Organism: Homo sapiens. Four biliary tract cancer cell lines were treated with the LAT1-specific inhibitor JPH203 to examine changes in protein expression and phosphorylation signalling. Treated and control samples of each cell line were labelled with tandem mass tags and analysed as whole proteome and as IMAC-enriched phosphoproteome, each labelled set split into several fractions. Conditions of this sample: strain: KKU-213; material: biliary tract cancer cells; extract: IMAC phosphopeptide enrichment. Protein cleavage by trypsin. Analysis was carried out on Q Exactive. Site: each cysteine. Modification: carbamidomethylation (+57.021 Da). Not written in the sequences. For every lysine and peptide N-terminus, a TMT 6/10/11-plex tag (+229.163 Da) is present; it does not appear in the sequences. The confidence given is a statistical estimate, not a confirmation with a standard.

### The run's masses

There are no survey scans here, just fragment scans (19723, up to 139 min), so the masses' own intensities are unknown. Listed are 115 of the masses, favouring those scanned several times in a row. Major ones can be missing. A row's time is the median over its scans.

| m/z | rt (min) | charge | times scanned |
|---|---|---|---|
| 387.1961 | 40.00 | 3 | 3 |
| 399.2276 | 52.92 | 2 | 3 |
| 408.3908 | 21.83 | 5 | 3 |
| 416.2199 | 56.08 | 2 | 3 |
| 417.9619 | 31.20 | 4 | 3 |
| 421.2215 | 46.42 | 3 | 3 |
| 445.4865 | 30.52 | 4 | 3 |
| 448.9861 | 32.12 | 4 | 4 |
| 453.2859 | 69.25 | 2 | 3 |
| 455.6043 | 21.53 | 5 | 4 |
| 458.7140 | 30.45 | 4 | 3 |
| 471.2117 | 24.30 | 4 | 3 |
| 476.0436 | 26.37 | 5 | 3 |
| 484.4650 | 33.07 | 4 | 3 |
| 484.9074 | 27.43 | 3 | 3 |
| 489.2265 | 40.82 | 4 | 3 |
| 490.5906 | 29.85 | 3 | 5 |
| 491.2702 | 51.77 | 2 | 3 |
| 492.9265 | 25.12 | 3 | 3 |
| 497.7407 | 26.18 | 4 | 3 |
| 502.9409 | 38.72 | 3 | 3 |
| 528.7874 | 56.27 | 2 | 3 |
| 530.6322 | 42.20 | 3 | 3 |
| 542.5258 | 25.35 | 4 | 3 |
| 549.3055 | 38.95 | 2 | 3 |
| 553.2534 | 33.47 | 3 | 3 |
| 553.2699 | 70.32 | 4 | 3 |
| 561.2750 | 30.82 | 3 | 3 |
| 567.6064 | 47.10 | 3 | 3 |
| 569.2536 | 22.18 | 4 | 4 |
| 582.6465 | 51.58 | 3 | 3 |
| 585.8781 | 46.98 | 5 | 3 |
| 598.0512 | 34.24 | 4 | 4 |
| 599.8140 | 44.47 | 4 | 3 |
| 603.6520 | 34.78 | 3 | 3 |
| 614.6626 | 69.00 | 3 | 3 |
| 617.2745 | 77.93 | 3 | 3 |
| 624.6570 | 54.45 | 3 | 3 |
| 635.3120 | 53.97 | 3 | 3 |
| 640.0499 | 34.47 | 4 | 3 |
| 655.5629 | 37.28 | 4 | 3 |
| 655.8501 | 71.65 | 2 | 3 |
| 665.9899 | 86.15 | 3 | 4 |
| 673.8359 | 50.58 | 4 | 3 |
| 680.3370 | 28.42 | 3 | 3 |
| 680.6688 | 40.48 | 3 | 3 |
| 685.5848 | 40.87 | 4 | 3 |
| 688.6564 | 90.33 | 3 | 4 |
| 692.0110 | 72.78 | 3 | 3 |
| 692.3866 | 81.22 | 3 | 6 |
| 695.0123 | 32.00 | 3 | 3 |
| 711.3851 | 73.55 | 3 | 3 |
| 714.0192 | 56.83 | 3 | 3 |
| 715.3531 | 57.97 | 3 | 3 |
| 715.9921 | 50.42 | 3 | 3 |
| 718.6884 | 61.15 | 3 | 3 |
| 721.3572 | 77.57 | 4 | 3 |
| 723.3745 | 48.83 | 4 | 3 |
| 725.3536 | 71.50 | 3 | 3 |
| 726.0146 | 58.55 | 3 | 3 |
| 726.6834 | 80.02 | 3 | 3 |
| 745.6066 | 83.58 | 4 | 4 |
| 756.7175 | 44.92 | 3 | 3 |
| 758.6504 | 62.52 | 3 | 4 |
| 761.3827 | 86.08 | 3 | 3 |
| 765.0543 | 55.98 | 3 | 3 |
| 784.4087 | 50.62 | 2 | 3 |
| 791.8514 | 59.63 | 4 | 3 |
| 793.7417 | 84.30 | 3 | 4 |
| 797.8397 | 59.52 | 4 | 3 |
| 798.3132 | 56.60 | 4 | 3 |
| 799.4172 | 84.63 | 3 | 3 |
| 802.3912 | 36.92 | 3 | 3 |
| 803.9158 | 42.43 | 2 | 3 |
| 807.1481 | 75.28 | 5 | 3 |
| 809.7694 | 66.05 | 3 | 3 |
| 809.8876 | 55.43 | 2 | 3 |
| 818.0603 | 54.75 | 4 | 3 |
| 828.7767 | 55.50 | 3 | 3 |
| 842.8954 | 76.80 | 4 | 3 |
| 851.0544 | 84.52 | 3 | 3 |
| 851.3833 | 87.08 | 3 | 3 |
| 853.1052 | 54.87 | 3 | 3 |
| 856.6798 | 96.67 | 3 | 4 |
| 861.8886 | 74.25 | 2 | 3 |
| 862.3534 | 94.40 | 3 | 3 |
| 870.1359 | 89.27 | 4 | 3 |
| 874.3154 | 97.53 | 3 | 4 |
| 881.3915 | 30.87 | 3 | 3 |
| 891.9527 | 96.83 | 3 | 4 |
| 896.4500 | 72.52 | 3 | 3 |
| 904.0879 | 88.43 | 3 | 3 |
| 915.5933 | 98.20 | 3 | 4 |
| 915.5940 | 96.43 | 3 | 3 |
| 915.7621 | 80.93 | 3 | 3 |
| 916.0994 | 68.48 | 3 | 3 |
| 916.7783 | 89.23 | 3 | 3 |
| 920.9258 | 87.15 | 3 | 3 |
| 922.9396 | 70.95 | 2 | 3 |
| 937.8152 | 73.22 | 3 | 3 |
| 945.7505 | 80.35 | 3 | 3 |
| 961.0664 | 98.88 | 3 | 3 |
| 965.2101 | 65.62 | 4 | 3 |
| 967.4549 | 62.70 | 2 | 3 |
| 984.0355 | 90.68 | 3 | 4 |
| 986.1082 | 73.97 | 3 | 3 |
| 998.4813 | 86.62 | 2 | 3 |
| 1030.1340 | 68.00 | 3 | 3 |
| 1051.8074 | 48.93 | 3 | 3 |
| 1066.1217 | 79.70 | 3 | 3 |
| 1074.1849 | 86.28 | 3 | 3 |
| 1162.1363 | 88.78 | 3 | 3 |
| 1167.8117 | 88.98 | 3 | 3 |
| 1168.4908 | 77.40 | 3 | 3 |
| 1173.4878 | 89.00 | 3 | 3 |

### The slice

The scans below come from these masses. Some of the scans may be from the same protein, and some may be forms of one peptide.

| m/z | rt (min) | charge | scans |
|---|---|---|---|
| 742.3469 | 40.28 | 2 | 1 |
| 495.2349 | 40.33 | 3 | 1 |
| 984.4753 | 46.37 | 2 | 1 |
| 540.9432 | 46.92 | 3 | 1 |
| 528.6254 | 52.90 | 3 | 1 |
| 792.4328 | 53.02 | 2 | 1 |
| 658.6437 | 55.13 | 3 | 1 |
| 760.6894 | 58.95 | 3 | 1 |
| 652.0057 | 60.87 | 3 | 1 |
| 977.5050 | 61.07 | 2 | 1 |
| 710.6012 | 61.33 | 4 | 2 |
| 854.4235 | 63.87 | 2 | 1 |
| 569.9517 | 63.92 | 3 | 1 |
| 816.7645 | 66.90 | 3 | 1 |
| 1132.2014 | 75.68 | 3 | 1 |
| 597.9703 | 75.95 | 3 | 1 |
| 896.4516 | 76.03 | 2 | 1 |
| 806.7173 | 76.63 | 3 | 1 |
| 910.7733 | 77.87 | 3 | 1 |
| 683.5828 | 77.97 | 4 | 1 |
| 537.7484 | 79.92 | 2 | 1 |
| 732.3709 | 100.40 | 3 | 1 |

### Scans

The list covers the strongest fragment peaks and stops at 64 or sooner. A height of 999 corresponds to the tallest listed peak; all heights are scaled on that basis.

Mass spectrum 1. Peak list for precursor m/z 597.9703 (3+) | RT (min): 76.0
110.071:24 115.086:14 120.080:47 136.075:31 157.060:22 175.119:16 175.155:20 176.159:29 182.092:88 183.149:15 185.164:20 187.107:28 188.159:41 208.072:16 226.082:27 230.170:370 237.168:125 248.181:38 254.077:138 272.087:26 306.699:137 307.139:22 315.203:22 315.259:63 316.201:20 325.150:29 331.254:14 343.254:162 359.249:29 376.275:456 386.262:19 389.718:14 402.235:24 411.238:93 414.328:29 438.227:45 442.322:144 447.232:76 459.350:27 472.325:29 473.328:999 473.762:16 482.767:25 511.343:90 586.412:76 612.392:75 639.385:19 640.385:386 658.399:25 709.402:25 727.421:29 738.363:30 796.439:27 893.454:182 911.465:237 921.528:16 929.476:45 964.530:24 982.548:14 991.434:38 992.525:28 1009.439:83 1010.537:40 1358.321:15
Peak assignments:
230.170	tag ion
237.168	y2(2+)
315.259	a1
343.254	b1
359.249	y1-17
376.275	y1
414.328	a2
442.322	b2
473.328	y2
511.343	b3-98
586.412	y3
640.385	b4-98
727.421	b5-98
738.363	b4
1009.439	b7-98
Proposed peptide: LVS(ph)ESS(ph)DVLPK 0.90 or LVSES(ph)S(ph)DVLPK 0.05
Same sequence; the site is what is uncertain.

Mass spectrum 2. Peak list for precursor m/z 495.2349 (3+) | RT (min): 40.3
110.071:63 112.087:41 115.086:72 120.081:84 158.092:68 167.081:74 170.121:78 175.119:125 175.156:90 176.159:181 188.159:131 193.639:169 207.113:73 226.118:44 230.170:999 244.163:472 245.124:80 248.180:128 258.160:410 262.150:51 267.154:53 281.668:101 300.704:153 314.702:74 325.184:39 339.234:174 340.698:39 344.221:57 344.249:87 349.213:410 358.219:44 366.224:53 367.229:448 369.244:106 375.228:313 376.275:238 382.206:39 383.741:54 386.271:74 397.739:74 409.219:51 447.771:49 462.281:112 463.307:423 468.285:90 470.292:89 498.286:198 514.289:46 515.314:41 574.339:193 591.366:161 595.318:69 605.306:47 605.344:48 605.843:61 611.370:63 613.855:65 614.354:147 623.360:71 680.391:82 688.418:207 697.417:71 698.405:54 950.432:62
Peak assignments:
110.071	Imm-H
112.087	Imm-R-17
120.081	Imm-F
158.092	y1-17
175.119	y1
230.170	tag ion
245.124	y2-17
262.150	y2
267.154	b3-98(2+)
339.234	a1
367.229	b1
409.219	y3
595.318	y5
Proposed peptide: HPS(ph)GSNVSFSR 0.75 or HPSGS(ph)NVSFSR 0.15
Same sequence; the site is what is uncertain.

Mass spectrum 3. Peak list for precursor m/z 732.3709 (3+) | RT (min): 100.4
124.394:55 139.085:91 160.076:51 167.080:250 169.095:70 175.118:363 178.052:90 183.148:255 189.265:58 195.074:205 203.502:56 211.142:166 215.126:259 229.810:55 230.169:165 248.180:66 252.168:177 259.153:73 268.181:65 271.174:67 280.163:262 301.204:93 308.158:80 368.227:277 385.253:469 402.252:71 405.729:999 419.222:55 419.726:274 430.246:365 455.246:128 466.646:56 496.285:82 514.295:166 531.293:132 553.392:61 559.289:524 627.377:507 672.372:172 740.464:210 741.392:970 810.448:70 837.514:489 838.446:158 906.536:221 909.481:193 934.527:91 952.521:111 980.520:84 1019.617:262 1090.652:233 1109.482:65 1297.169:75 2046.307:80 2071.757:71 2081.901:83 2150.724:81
Peak assignments:
169.095	int(PA)
175.118	y1
183.148	int(PL-28)
211.142	int(PL)
230.169	tag ion
271.174	y2-17
301.204	b1
368.227	y3-17
385.253	y3
402.252	a2
430.246	b2
496.285	y4-18
514.295	y4
531.293	a3
559.289	b3
627.377	y5
672.372	b4
740.464	y6
741.392	b5-98
837.514	y7
838.446	b6-98
906.536	y8-98
909.481	b7-98
980.520	b8-98
1019.617	y9-98
1090.652	y10-98
Proposed peptide: AEELS(ph)PAALS(ph)PLLEPIR 0.99

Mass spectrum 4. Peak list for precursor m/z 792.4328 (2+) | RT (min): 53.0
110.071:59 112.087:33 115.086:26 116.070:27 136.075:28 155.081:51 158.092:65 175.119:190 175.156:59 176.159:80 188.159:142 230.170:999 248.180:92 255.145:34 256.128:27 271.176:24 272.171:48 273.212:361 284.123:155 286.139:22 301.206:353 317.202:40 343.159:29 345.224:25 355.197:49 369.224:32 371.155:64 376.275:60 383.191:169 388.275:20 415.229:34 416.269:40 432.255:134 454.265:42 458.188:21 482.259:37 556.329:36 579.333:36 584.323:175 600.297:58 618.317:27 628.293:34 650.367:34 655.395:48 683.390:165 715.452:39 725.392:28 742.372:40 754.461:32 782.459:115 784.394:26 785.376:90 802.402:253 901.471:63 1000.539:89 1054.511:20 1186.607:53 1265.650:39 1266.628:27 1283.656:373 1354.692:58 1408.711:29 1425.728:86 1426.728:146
Peak assignments:
112.087	Imm-R-17
155.081	int(PG)
158.092	y1-17
175.119	y1
230.170	tag ion
271.176	y2-17
273.212	a1
284.123	int(PGE)
286.139	int(GEV)
301.206	b1
345.224	y3
371.155	int(PSGE)
383.191	int(PGEV)
415.229	y4-17
432.255	y4
458.188	int(PSGES)
482.259	int(PGEVV)
556.329	a4
584.323	b4
618.317	y6
655.395	a5
683.390	b5
754.461	a6
782.459	b6
784.394	y8-18
785.376	y8-17
802.402	y8
901.471	y9
1000.539	y10
1186.607	y12
1265.650	y13-18
1266.628	y13-17
1283.656	y13
Proposed peptide: APGEVVPSGESGLR 0.99

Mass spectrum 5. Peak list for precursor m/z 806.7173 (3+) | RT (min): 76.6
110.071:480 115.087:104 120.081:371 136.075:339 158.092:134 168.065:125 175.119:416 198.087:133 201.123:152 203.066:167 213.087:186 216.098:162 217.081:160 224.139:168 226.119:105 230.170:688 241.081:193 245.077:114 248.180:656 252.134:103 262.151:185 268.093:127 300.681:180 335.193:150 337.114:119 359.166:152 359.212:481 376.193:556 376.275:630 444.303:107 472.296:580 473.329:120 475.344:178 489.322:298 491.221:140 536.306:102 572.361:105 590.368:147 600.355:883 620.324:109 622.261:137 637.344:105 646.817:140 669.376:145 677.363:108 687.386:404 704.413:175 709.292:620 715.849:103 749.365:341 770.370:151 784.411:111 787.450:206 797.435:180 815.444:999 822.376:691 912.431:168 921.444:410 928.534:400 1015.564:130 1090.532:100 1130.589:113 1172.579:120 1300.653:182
Peak assignments:
158.092	y1-17
175.119	y1
198.087	int(QS-18)
201.123	int(IS)
203.066	int(SD)
216.098	int(QS)
230.170	tag ion
262.151	y2
359.166	y3-17
359.212	b1
376.193	y3
444.303	a2
472.296	b2
491.221	y4
572.361	a3
600.355	b3
622.261	y5
669.376	b4-18
687.386	b4
709.292	y6
787.450	a5
797.435	b5-18
815.444	b5
822.376	y7
921.444	y8
928.534	b6
1015.564	b7
1130.589	b8
1300.653	b10-98
Proposed peptide: ELQSQISDT(ph)SVVLSMDNSR 0.60 or ELQSQISDTS(ph)VVLSMDNSR 0.40
Same sequence; the site is what is uncertain.

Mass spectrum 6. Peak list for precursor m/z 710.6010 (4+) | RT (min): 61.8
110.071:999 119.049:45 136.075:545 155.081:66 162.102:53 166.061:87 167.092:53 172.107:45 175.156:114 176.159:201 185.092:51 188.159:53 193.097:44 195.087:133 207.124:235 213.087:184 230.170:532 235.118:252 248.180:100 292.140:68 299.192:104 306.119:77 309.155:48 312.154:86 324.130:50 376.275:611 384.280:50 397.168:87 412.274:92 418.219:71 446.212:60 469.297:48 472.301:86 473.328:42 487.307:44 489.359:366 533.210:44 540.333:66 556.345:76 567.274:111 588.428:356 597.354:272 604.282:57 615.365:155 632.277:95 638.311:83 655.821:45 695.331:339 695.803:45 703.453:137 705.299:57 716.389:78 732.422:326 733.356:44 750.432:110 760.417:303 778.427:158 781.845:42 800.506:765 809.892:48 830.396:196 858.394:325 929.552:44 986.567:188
Peak assignments:
110.071	Imm-H
136.075	Imm-Y
155.081	int(PG)
167.092	int(HG-28)
185.092	int(SP)
195.087	int(HG)
207.124	int(PH-28)
213.087	int(PD)
230.170	tag ion
235.118	int(PH)
292.140	int(PHG)
306.119	int(HGE-18)
309.155	int(PGPG)
312.154	int(PDV)
324.130	int(HGE)
376.275	y1
397.168	b1
412.274	b2-98
446.212	int(PGPGH)
469.297	b3-98
489.359	y2
540.333	b4-98
567.274	b3
588.428	y3
597.354	b5-98
638.311	b4
695.331	b5
695.803	b12-17(2+)
703.453	y4
716.389	y12(2+)
760.417	b6-98
800.506	y5
830.396	a6
858.394	b6
929.552	y6
986.567	y7
Proposed peptide: S(ph)LGAGYPHGNGSPGPGHGEPDVLK as its M+1 isotope 0.99

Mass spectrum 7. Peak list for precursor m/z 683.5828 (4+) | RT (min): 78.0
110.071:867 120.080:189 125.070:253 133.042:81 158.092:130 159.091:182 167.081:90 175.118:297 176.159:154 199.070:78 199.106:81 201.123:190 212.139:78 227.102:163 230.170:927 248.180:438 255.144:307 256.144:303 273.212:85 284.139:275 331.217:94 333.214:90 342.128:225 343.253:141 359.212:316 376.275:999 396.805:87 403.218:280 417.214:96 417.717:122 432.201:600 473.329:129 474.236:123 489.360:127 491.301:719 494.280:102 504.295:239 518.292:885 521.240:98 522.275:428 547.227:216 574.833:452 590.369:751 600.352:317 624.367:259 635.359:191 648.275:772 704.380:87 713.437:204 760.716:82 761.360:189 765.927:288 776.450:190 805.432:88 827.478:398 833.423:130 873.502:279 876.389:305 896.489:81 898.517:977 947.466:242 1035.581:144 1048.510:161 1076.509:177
Peak assignments:
110.071	Imm-H
133.042	Imm-C(cam)
158.092	y1-17
175.118	y1
199.106	int(PE-28)
227.102	int(PE)
230.170	tag ion
255.144	y2-17
342.128	int(DPE)
343.253	b1
432.201	y3
518.292	b7(2+)
547.227	y4
574.833	b8(2+)
600.352	b3
624.367	b9(2+)
648.275	y5
713.437	b4
761.360	y6
765.927	b12-98(2+)
827.478	b5
876.389	y7
898.517	b6
1035.581	b7
Proposed peptide: LQELNAHIVVS(ph)DPEDITDCPR as its M+1 isotope 0.99

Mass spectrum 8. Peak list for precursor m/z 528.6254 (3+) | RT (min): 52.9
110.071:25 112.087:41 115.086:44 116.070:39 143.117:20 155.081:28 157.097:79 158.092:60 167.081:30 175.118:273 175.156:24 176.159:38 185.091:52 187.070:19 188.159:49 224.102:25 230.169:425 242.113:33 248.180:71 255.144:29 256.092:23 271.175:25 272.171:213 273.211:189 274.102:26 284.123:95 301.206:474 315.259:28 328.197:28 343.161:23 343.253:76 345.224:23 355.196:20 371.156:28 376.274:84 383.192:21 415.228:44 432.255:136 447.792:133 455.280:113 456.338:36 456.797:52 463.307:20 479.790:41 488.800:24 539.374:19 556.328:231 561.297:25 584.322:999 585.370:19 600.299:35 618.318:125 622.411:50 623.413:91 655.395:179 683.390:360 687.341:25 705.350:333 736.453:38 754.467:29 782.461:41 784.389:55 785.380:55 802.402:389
The same neutral mass as scan 4, at another charge and at about the same time. The peaks in common include scan 4's b4, b5, b6, y1, y3, y4, y6 and y8.
Peak assignments:
112.087	Imm-R-17
155.081	int(PG)
157.097	int(PS-28)
158.092	y1-17
167.081	int(PS-18)
175.118	y1
185.091	int(PS)
187.070	int(GE)
224.102	int(PSG-18)
230.169	tag ion
242.113	int(PSG)
256.092	int(SGE-18)
271.175	y2-17
273.211	a1
274.102	int(SGE)
284.123	int(PGE)
301.206	b1
328.197	y3-17
345.224	y3
371.156	int(PSGE)
383.192	int(PGEV)
415.228	y4-17
432.255	y4
455.280	b3
556.328	a4
561.297	y5
584.322	b4
618.318	y6
655.395	a5
683.390	b5
687.341	y7-18
705.350	y7
754.467	a6
782.461	b6
784.389	y8-18
785.380	y8-17
802.402	y8
Proposed peptide: APGEVVPSGESGLR 0.99

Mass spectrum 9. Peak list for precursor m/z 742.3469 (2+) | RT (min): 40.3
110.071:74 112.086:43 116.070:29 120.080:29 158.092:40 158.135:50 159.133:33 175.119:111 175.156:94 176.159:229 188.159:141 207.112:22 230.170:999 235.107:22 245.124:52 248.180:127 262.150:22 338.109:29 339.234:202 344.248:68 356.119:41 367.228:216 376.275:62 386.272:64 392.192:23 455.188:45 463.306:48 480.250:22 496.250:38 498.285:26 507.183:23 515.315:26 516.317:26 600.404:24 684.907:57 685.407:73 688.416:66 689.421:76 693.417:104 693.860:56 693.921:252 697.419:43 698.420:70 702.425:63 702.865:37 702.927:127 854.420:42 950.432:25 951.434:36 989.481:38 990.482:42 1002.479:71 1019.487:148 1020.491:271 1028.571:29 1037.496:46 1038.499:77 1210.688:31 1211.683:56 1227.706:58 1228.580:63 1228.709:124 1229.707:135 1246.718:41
Peak assignments:
110.071	Imm-H
112.086	Imm-R-17
120.080	Imm-F
158.092	y1-17
175.119	y1
230.170	tag ion
245.124	y2-17
262.150	y2
339.234	a1
367.228	b1
392.192	y3-17
496.250	y4
1019.487	y10-98
Proposed peptide: HPS(ph)GSNVSFSR 0.60 or HPSGS(ph)NVSFSR 0.30
Same sequence; the site is what is uncertain.

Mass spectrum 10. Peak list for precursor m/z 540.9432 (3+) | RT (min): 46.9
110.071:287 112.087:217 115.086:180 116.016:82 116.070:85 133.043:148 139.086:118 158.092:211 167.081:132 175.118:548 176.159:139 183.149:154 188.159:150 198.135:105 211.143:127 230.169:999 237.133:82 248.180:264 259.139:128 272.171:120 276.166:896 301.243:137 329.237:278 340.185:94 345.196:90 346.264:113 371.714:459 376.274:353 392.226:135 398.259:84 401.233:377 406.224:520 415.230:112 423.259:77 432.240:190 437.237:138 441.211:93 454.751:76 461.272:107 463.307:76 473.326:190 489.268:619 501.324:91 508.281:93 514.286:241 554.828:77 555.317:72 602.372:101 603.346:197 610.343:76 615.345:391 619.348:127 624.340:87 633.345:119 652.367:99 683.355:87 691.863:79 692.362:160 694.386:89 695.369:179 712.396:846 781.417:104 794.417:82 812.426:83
Peak assignments:
112.087	Imm-R-17
133.043	Imm-C(cam)
158.092	y1-17
175.118	y1
183.149	int(PL-28)
211.143	int(PL)
230.169	tag ion
259.139	y2-17
276.166	y2
301.243	a1
329.237	b1
340.185	int(PLE)
371.714	b4(2+)
406.224	b5-98(2+)
437.237	int(PPLE)
454.751	b6-98(2+)
461.272	a2
489.268	b2
508.281	parent-98(3+)
615.345	y5
624.340	b9-98(2+)
694.386	y6-18
695.369	y6-17
712.396	y6
781.417	y7-98
Proposed peptide: VCPRS(ph)PPLETR 0.99

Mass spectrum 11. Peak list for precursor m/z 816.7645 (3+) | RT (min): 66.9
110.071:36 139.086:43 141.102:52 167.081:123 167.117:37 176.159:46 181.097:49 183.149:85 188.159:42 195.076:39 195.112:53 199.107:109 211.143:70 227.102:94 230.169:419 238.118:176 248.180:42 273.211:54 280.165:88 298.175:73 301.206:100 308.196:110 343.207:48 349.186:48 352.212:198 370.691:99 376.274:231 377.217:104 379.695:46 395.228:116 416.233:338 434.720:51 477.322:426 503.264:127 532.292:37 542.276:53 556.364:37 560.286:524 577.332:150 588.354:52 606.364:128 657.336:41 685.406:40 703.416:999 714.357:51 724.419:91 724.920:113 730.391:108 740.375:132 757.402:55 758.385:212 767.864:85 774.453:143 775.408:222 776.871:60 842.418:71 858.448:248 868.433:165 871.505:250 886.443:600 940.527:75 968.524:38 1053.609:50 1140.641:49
Peak assignments: none
Proposed peptide: unidentified

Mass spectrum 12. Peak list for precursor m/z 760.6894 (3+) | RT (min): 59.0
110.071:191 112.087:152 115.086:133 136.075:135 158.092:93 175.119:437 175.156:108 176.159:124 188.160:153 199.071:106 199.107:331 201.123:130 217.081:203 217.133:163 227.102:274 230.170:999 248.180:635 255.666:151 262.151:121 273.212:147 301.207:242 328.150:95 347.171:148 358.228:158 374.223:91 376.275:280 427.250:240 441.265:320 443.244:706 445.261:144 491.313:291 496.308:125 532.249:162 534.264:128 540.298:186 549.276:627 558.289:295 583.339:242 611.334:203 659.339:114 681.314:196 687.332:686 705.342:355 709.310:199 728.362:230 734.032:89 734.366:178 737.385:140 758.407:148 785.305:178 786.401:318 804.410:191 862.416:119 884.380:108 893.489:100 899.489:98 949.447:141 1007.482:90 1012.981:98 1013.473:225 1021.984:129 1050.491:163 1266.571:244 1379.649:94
Peak assignments:
112.087	Imm-R-17
136.075	Imm-Y
158.092	y1-17
175.119	y1
230.170	tag ion
273.212	a1
301.207	b1
358.228	b2
427.250	b3-98
532.249	y5-17
534.264	y10(2+)
549.276	y5
558.289	b4-98
687.332	b5-98
785.305	b5
786.401	b6-98
862.416	y8-17
884.380	b6
899.489	b7-98
949.447	y9-17
1050.491	y10-17
1266.571	y12-17
1379.649	y13-17
Proposed peptide: AGS(ph)MEVLSETSSSRPGGYR 0.99

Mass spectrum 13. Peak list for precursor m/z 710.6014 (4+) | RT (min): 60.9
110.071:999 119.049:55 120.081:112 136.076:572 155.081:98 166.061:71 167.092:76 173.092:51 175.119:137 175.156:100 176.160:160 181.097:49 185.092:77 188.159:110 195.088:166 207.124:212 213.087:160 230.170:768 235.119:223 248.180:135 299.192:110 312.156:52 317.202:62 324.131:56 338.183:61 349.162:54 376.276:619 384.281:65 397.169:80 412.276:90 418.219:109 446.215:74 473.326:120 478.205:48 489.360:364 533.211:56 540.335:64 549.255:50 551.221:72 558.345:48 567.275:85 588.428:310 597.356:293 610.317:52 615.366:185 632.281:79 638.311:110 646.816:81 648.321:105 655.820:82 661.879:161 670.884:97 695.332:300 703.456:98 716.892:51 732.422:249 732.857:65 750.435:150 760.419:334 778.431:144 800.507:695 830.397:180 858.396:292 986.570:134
Peak assignments:
110.071	Imm-H
136.076	Imm-Y
155.081	int(PG)
167.092	int(HG-28)
185.092	int(SP)
195.088	int(HG)
207.124	int(PH-28)
213.087	int(PD)
230.170	tag ion
235.119	int(PH)
312.156	int(PDV)
324.131	int(HGE)
349.162	int(GPGH)
376.276	y1
397.169	b1
412.276	b2-98
446.215	int(PGPGH)
478.205	int(PGHGE)
489.360	y2
540.335	b4-98
551.221	int(PHGN(deam)GS)
567.275	b3
588.428	y3
597.356	b5-98
610.317	a4
638.311	b4
655.820	b12-98(2+)
695.332	b5
703.456	y4
732.857	b14-98(2+)
760.419	b6-98
800.507	y5
830.397	a6
858.396	b6
986.570	y7
Proposed peptide: S(ph)LGAGYPHGN(deam)GSPGPGHGEPDVLK 0.90

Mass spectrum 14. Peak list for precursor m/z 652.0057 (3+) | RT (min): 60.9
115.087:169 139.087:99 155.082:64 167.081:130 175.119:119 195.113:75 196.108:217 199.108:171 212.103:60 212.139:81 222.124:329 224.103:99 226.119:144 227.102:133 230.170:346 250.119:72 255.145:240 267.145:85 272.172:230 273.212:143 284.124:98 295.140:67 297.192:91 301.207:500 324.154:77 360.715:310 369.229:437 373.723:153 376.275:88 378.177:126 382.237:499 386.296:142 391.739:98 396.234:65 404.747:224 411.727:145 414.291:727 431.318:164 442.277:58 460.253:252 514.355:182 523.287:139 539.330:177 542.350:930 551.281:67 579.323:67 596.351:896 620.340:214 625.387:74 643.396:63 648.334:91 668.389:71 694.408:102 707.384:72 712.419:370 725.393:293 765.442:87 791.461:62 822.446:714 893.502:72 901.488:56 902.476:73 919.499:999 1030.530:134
Peak assignments:
155.082	int(GP)
175.119	y1
195.113	int(PP)
199.108	int(PE-28)
212.103	int(GPG)
226.119	int(PQ)
227.102	int(PE)
230.170	tag ion
255.145	y2-17
272.172	y2
273.212	a1
284.124	int(PEG)
301.207	b1
324.154	int(PPE)
386.296	a2
411.727	y8(2+)
414.291	b2
442.277	y4
460.253	y9(2+)
514.355	a3
539.330	y5
542.350	b3
551.281	int(PEGPGL)
579.323	y6-17
596.351	y6
625.387	b4-18
643.396	b4
707.384	y7-18
712.419	b5-98
725.393	y7
822.446	y8
901.488	y9-18
902.476	y9-17
919.499	y9
1030.530	y10-17
Proposed peptide: ALQTS(ph)PQPPEGPGLPR 0.98

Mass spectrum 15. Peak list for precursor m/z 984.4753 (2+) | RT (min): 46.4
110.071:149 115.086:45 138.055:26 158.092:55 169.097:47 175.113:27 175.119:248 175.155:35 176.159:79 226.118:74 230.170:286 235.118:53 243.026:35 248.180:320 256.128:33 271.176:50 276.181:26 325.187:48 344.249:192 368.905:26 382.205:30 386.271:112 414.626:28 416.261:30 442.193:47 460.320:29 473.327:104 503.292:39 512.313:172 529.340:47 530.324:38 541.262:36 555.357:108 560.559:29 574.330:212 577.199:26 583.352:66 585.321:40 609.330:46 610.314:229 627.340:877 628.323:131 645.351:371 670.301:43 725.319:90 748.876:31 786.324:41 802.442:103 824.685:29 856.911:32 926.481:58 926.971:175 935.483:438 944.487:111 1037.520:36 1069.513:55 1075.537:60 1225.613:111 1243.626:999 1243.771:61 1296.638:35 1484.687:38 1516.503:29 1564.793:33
Peak assignments:
158.092	y1-17
169.097	int(PA)
175.119	y1
230.170	tag ion
256.128	int(PAS)
271.176	y2-17
386.271	b1
416.261	y3
442.193	int(PASGE)
503.292	y4
512.313	b3-98
541.262	int(PASGEV)
574.330	y5
627.340	b4-98
725.319	b4
802.442	y7
935.483	parent-98(2+)
1075.537	y10
1225.613	y12-18
1243.626	y12
1296.638	b11-98
1484.687	y15-98
Proposed peptide: RGS(ph)DPASGEVEASQLR 0.95

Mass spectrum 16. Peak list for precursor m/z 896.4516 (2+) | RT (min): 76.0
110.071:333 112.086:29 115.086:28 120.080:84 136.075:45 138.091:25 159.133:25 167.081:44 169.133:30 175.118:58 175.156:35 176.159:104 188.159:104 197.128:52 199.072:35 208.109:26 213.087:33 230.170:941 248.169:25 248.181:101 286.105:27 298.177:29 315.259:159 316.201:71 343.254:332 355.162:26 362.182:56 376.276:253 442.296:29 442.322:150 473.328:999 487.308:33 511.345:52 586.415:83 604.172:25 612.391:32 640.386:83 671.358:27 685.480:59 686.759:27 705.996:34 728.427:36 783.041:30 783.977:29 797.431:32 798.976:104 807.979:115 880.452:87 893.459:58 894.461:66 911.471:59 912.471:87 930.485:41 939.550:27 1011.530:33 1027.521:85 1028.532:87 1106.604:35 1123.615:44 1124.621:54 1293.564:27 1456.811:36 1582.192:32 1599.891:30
The same neutral mass as scan 1, in a different charge state and at about the same time. Shared peaks include scan 1's b1, b2, y1, y2 and y3.
Peak assignments:
230.170	tag ion
315.259	a1
343.254	b1
376.276	y1
442.322	b2
473.328	y2
511.345	b3-98
586.415	y3
640.386	b4-98
685.480	y4
Proposed peptide: LVS(ph)ESS(ph)DVLPK 0.55 or LVS(ph)ES(ph)SDVLPK 0.40
Same sequence; the site is what is uncertain.

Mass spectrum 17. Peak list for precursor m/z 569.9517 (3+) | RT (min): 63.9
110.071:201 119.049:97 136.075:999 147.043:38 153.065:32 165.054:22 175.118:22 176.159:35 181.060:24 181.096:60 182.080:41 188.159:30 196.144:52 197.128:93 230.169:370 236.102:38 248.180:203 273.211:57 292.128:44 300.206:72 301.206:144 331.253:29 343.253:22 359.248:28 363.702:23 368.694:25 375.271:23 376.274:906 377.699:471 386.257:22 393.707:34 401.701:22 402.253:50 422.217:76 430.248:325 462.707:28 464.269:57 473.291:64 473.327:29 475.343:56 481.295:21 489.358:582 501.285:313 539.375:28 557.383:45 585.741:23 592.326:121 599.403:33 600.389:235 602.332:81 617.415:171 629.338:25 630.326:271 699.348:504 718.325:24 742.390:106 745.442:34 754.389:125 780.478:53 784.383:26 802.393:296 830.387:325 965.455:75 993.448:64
Peak assignments:
136.075	Imm-Y
230.169	tag ion
273.211	a1
292.128	int(YQ)
301.206	b1
359.248	y1-17
376.274	y1
402.253	a2
430.248	b2
473.291	a3
489.358	y2
501.285	b3
599.403	y3-18
600.389	y3-17
602.332	a4
617.415	y3
630.326	b4
699.348	b5-98
780.478	y4
830.387	b6-98
993.448	b7-98
Proposed peptide: AEAES(ph)MYQIK 0.99

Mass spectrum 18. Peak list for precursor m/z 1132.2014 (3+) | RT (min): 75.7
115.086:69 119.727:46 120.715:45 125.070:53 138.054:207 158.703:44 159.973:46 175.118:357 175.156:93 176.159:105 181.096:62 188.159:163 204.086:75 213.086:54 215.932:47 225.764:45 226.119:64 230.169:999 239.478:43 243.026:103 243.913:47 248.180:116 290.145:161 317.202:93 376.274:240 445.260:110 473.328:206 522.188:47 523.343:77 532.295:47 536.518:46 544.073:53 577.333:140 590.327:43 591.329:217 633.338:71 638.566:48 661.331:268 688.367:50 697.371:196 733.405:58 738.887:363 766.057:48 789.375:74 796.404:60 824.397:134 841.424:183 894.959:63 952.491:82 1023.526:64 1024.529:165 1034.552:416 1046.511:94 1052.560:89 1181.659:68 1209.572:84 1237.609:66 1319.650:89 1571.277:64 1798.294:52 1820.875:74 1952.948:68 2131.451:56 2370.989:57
Peak assignments:
175.118	y1
230.169	tag ion
290.145	y2
317.202	b1
445.260	b2
532.295	b3
591.329	b6(2+)
633.338	a4
661.331	b4
688.367	b8-18(2+)
697.371	b8(2+)
733.405	int(YKPD)
738.887	b9-98(2+)
789.375	y6
796.404	a5
824.397	b5
894.959	b12-98(2+)
1046.511	y9
1181.659	b6
1209.572	y10
1820.875	y16
Proposed peptide: SQSEYKPDT(ph)PQSGLEYSGIQELEDR 0.90

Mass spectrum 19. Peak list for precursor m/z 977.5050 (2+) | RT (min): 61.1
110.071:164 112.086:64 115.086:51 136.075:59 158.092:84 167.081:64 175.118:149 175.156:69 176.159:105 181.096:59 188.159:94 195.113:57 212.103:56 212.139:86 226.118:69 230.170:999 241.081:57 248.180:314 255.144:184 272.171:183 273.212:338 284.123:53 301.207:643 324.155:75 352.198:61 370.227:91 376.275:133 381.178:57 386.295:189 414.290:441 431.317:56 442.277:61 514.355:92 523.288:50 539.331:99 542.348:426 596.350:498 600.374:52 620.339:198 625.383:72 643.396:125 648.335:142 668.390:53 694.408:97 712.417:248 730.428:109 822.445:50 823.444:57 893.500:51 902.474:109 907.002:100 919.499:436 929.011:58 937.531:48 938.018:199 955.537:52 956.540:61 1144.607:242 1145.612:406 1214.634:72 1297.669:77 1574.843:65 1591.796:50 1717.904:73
Same neutral mass as scan 14, in a different charge state and at about the same time. Shared peaks include that scan's b4, y1, y2, y4, y5, y6, y8 and y9.
Peak assignments:
112.086	Imm-R-17
158.092	y1-17
175.118	y1
195.113	int(PP)
212.103	int(GPG)
226.118	int(PQ)
230.170	tag ion
255.144	y2-17
272.171	y2
273.212	a1
284.123	int(PEG)
301.207	b1
324.155	int(PPE)
381.178	int(PPEG)
386.295	a2
414.290	b2
442.277	y4
514.355	a3
539.331	y5
542.348	b3
596.350	y6
625.383	b4-18
643.396	b4
712.417	b5-98
822.445	y8
902.474	y9-17
919.499	y9
937.531	b7-98
1144.607	y11
Proposed peptide: ALQTS(ph)PQPPEGPGLPR 0.99

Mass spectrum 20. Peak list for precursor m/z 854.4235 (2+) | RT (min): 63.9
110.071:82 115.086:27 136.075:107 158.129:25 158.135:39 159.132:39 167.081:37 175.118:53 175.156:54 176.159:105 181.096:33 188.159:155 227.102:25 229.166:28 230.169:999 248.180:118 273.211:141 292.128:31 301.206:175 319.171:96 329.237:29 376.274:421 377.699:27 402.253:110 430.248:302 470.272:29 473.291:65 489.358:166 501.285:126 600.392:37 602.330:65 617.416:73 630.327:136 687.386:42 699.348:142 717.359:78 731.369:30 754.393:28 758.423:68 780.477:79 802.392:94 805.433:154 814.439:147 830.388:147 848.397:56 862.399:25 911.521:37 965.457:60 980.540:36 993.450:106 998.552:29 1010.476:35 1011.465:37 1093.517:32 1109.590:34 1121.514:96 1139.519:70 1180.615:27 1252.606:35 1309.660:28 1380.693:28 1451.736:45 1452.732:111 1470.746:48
The same neutral mass as scan 17, in a different charge state and at about the same time. The peaks in common include scan 17's b1, b2, b3, b4, y1, y2, y3 and y4.
Peak assignments:
136.075	Imm-Y
230.169	tag ion
273.211	a1
292.128	int(YQ)
301.206	b1
376.274	y1
402.253	a2
430.248	b2
473.291	a3
489.358	y2
501.285	b3
600.392	y3-17
602.330	a4
617.416	y3
630.327	b4
699.348	b5-98
780.477	y4
805.433	parent-98(2+)
830.388	b6-98
911.521	y5
980.540	y6-98
993.450	b7-98
1109.590	y7-98
1121.514	b8-98
1180.615	y8-98
1309.660	y9-98
Proposed peptide: AEAES(ph)MYQIK 0.99

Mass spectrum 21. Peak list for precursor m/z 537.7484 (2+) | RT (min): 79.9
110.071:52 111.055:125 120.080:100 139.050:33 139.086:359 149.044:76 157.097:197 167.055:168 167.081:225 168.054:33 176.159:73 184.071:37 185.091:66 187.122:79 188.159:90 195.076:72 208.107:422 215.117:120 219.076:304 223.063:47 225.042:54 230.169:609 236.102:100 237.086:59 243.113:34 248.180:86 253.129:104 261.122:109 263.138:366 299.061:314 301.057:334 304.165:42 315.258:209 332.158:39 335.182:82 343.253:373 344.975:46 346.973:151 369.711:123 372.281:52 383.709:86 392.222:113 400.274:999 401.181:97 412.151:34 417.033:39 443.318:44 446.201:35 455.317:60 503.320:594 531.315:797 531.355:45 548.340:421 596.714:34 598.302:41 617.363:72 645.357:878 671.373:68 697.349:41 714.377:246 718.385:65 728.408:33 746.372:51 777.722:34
Peak assignments:
120.080	Imm-F
230.169	tag ion
263.138	y2
315.258	a1
332.158	y3-98
343.253	b1
372.281	a2
400.274	b2
446.201	y4-98
503.320	a3
531.315	b3
617.363	a4
645.357	b4
714.377	b5-98
Proposed peptide: LGMNS(ph)PF 0.95

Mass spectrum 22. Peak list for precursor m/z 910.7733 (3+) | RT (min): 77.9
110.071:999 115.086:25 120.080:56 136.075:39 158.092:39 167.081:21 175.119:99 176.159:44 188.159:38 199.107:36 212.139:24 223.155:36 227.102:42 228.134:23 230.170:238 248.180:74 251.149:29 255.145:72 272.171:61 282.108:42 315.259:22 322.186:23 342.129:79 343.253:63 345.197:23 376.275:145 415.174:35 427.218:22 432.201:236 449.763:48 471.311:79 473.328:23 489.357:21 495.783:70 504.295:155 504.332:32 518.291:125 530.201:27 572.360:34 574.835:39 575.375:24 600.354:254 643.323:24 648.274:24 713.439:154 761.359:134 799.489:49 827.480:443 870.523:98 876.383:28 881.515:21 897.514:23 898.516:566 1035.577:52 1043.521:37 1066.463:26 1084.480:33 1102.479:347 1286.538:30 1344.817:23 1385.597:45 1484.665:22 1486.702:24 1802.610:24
Peak assignments:
110.071	Imm-H
158.092	y1-17
175.119	y1
199.107	int(PE-28)
223.155	int(HI-28)
227.102	int(PE)
228.134	int(LN)
230.170	tag ion
251.149	int(HI)
255.145	y2-17
272.171	y2
315.259	a1
322.186	int(AHI)
342.129	int(DPE)
343.253	b1
415.174	y3-17
432.201	y3
471.311	b2
518.291	b7(2+)
530.201	y4-17
572.360	a3
574.835	b8(2+)
600.354	b3
648.274	y5
713.439	b4
761.359	y6
799.489	a5
827.480	b5
870.523	a6
876.383	y7
898.516	b6
1035.577	b7
1084.480	y9-18
1102.479	y9
1286.538	y11-98
1385.597	y12-98
1484.665	y13-98
Proposed peptide: LQELNAHIVVS(ph)DPEDITDCPR 0.99

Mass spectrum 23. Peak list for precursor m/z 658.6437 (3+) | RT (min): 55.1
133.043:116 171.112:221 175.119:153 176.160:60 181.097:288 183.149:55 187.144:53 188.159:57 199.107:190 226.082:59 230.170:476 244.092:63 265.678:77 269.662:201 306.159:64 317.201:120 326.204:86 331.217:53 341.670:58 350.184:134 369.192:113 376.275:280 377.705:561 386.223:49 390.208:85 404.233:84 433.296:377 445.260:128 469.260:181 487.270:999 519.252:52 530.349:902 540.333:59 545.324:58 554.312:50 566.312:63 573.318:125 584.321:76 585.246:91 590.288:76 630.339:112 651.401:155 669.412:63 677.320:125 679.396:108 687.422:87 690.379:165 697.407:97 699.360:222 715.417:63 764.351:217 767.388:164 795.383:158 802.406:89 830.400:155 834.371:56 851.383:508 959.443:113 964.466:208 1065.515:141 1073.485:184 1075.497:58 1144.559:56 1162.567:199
Peak assignments:
133.043	Imm-C(cam)
230.170	tag ion
265.678	y3(2+)
331.217	b1
376.275	y1
433.296	y2
445.260	b2
530.349	y3
545.324	a3
573.318	b3
630.339	b4
690.379	y4
699.360	b5-98
830.400	b6-98
959.443	b7-98
1073.485	b8-98
Proposed peptide: TNQGS(ph)MENLCPGK 0.99

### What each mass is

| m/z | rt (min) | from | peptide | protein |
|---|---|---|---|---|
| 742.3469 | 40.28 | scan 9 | HPS(ph)GSNVSFSR (site uncertain) | TMEM94 |
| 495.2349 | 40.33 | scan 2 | HPS(ph)GSNVSFSR (site uncertain) | TMEM94 |
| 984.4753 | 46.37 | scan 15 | RGS(ph)DPASGEVEASQLR | TMEM40 |
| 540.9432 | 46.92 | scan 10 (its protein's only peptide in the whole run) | VCPRS(ph)PPLETR | BACH2 (rests on one peptide) |
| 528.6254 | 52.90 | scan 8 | APGEVVPSGESGLR | TMEM40 |
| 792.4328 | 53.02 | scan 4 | APGEVVPSGESGLR | TMEM40 |
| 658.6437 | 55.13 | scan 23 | TNQGS(ph)MENLCPGK | PPIP5K1 |
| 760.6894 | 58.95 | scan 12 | AGS(ph)MEVLSETSSSRPGGYR | PPIP5K1 |
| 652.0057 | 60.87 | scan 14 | ALQTS(ph)PQPPEGPGLPR | PPIP5K1 |
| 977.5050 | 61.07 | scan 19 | ALQTS(ph)PQPPEGPGLPR | PPIP5K1 |
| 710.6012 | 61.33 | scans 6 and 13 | S(ph)LGAGYPHGNGSPGPGHGEPDVLK as its M+1 isotope | TMEM40 |
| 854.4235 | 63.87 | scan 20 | AEAES(ph)MYQIK | KRT8 (or a close relative) |
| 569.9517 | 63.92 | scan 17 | AEAES(ph)MYQIK | KRT8 (or a close relative) |
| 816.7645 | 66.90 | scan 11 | unknown | - |
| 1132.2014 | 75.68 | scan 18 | SQSEYKPDT(ph)PQSGLEYSGIQELEDR | PKN2 |
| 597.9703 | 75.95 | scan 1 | LVS(ph)ESS(ph)DVLPK (site uncertain) | KRT8 (or a close relative) |
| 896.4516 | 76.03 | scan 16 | LVS(ph)ESS(ph)DVLPK (site uncertain) | KRT8 (or a close relative) |
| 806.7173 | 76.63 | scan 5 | ELQSQISDT(ph)SVVLSMDNSR (site uncertain) | KRT8 (or a close relative) |
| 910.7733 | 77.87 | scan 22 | LQELNAHIVVS(ph)DPEDITDCPR | PKN2 |
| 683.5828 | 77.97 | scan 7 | LQELNAHIVVS(ph)DPEDITDCPR as its M+1 isotope | PKN2 |
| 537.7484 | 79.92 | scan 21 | LGMNS(ph)PF | TMEM94 |
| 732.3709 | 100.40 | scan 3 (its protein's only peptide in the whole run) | AEELS(ph)PAALS(ph)PLLEPIR | ARHGEF35 (rests on one peptide) |

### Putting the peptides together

- Scans 1, 5, 16, 17 and 20: 3 peptides of Keratin, type II cytoskeletal 8 (KRT8, P05787). These scans cover residues 234-252, 276-285 and 473-483 of its 483 residues. 1 of the peptides could also come from a close relative.
- Scans 2, 9 and 21: 2 peptides of Transmembrane protein 94 (TMEM94, Q12767). These scans cover residues 511-521 and 1350-1356 of its 1356 residues.
- Scans 4, 6, 8, 13 and 15: 3 peptides of Transmembrane protein 40 (TMEM40, Q8WWA1). These scans cover residues 88-111, 120-133 and 135-150 of its 233 residues.
- Scans 7, 18 and 22: 2 peptides of Serine/threonine-protein kinase N2 (PKN2, Q16513). These scans cover residues 100-120 and 620-644 of its 984 residues.
- Scans 12, 14, 19 and 23: 3 peptides of Inositol hexakisphosphate and diphosphoinositol-pentakisphosphate kinase 1 (PPIP5K1, Q6PFW1). These scans cover residues 940-952, 960-975 and 985-1003 of its 1433 residues.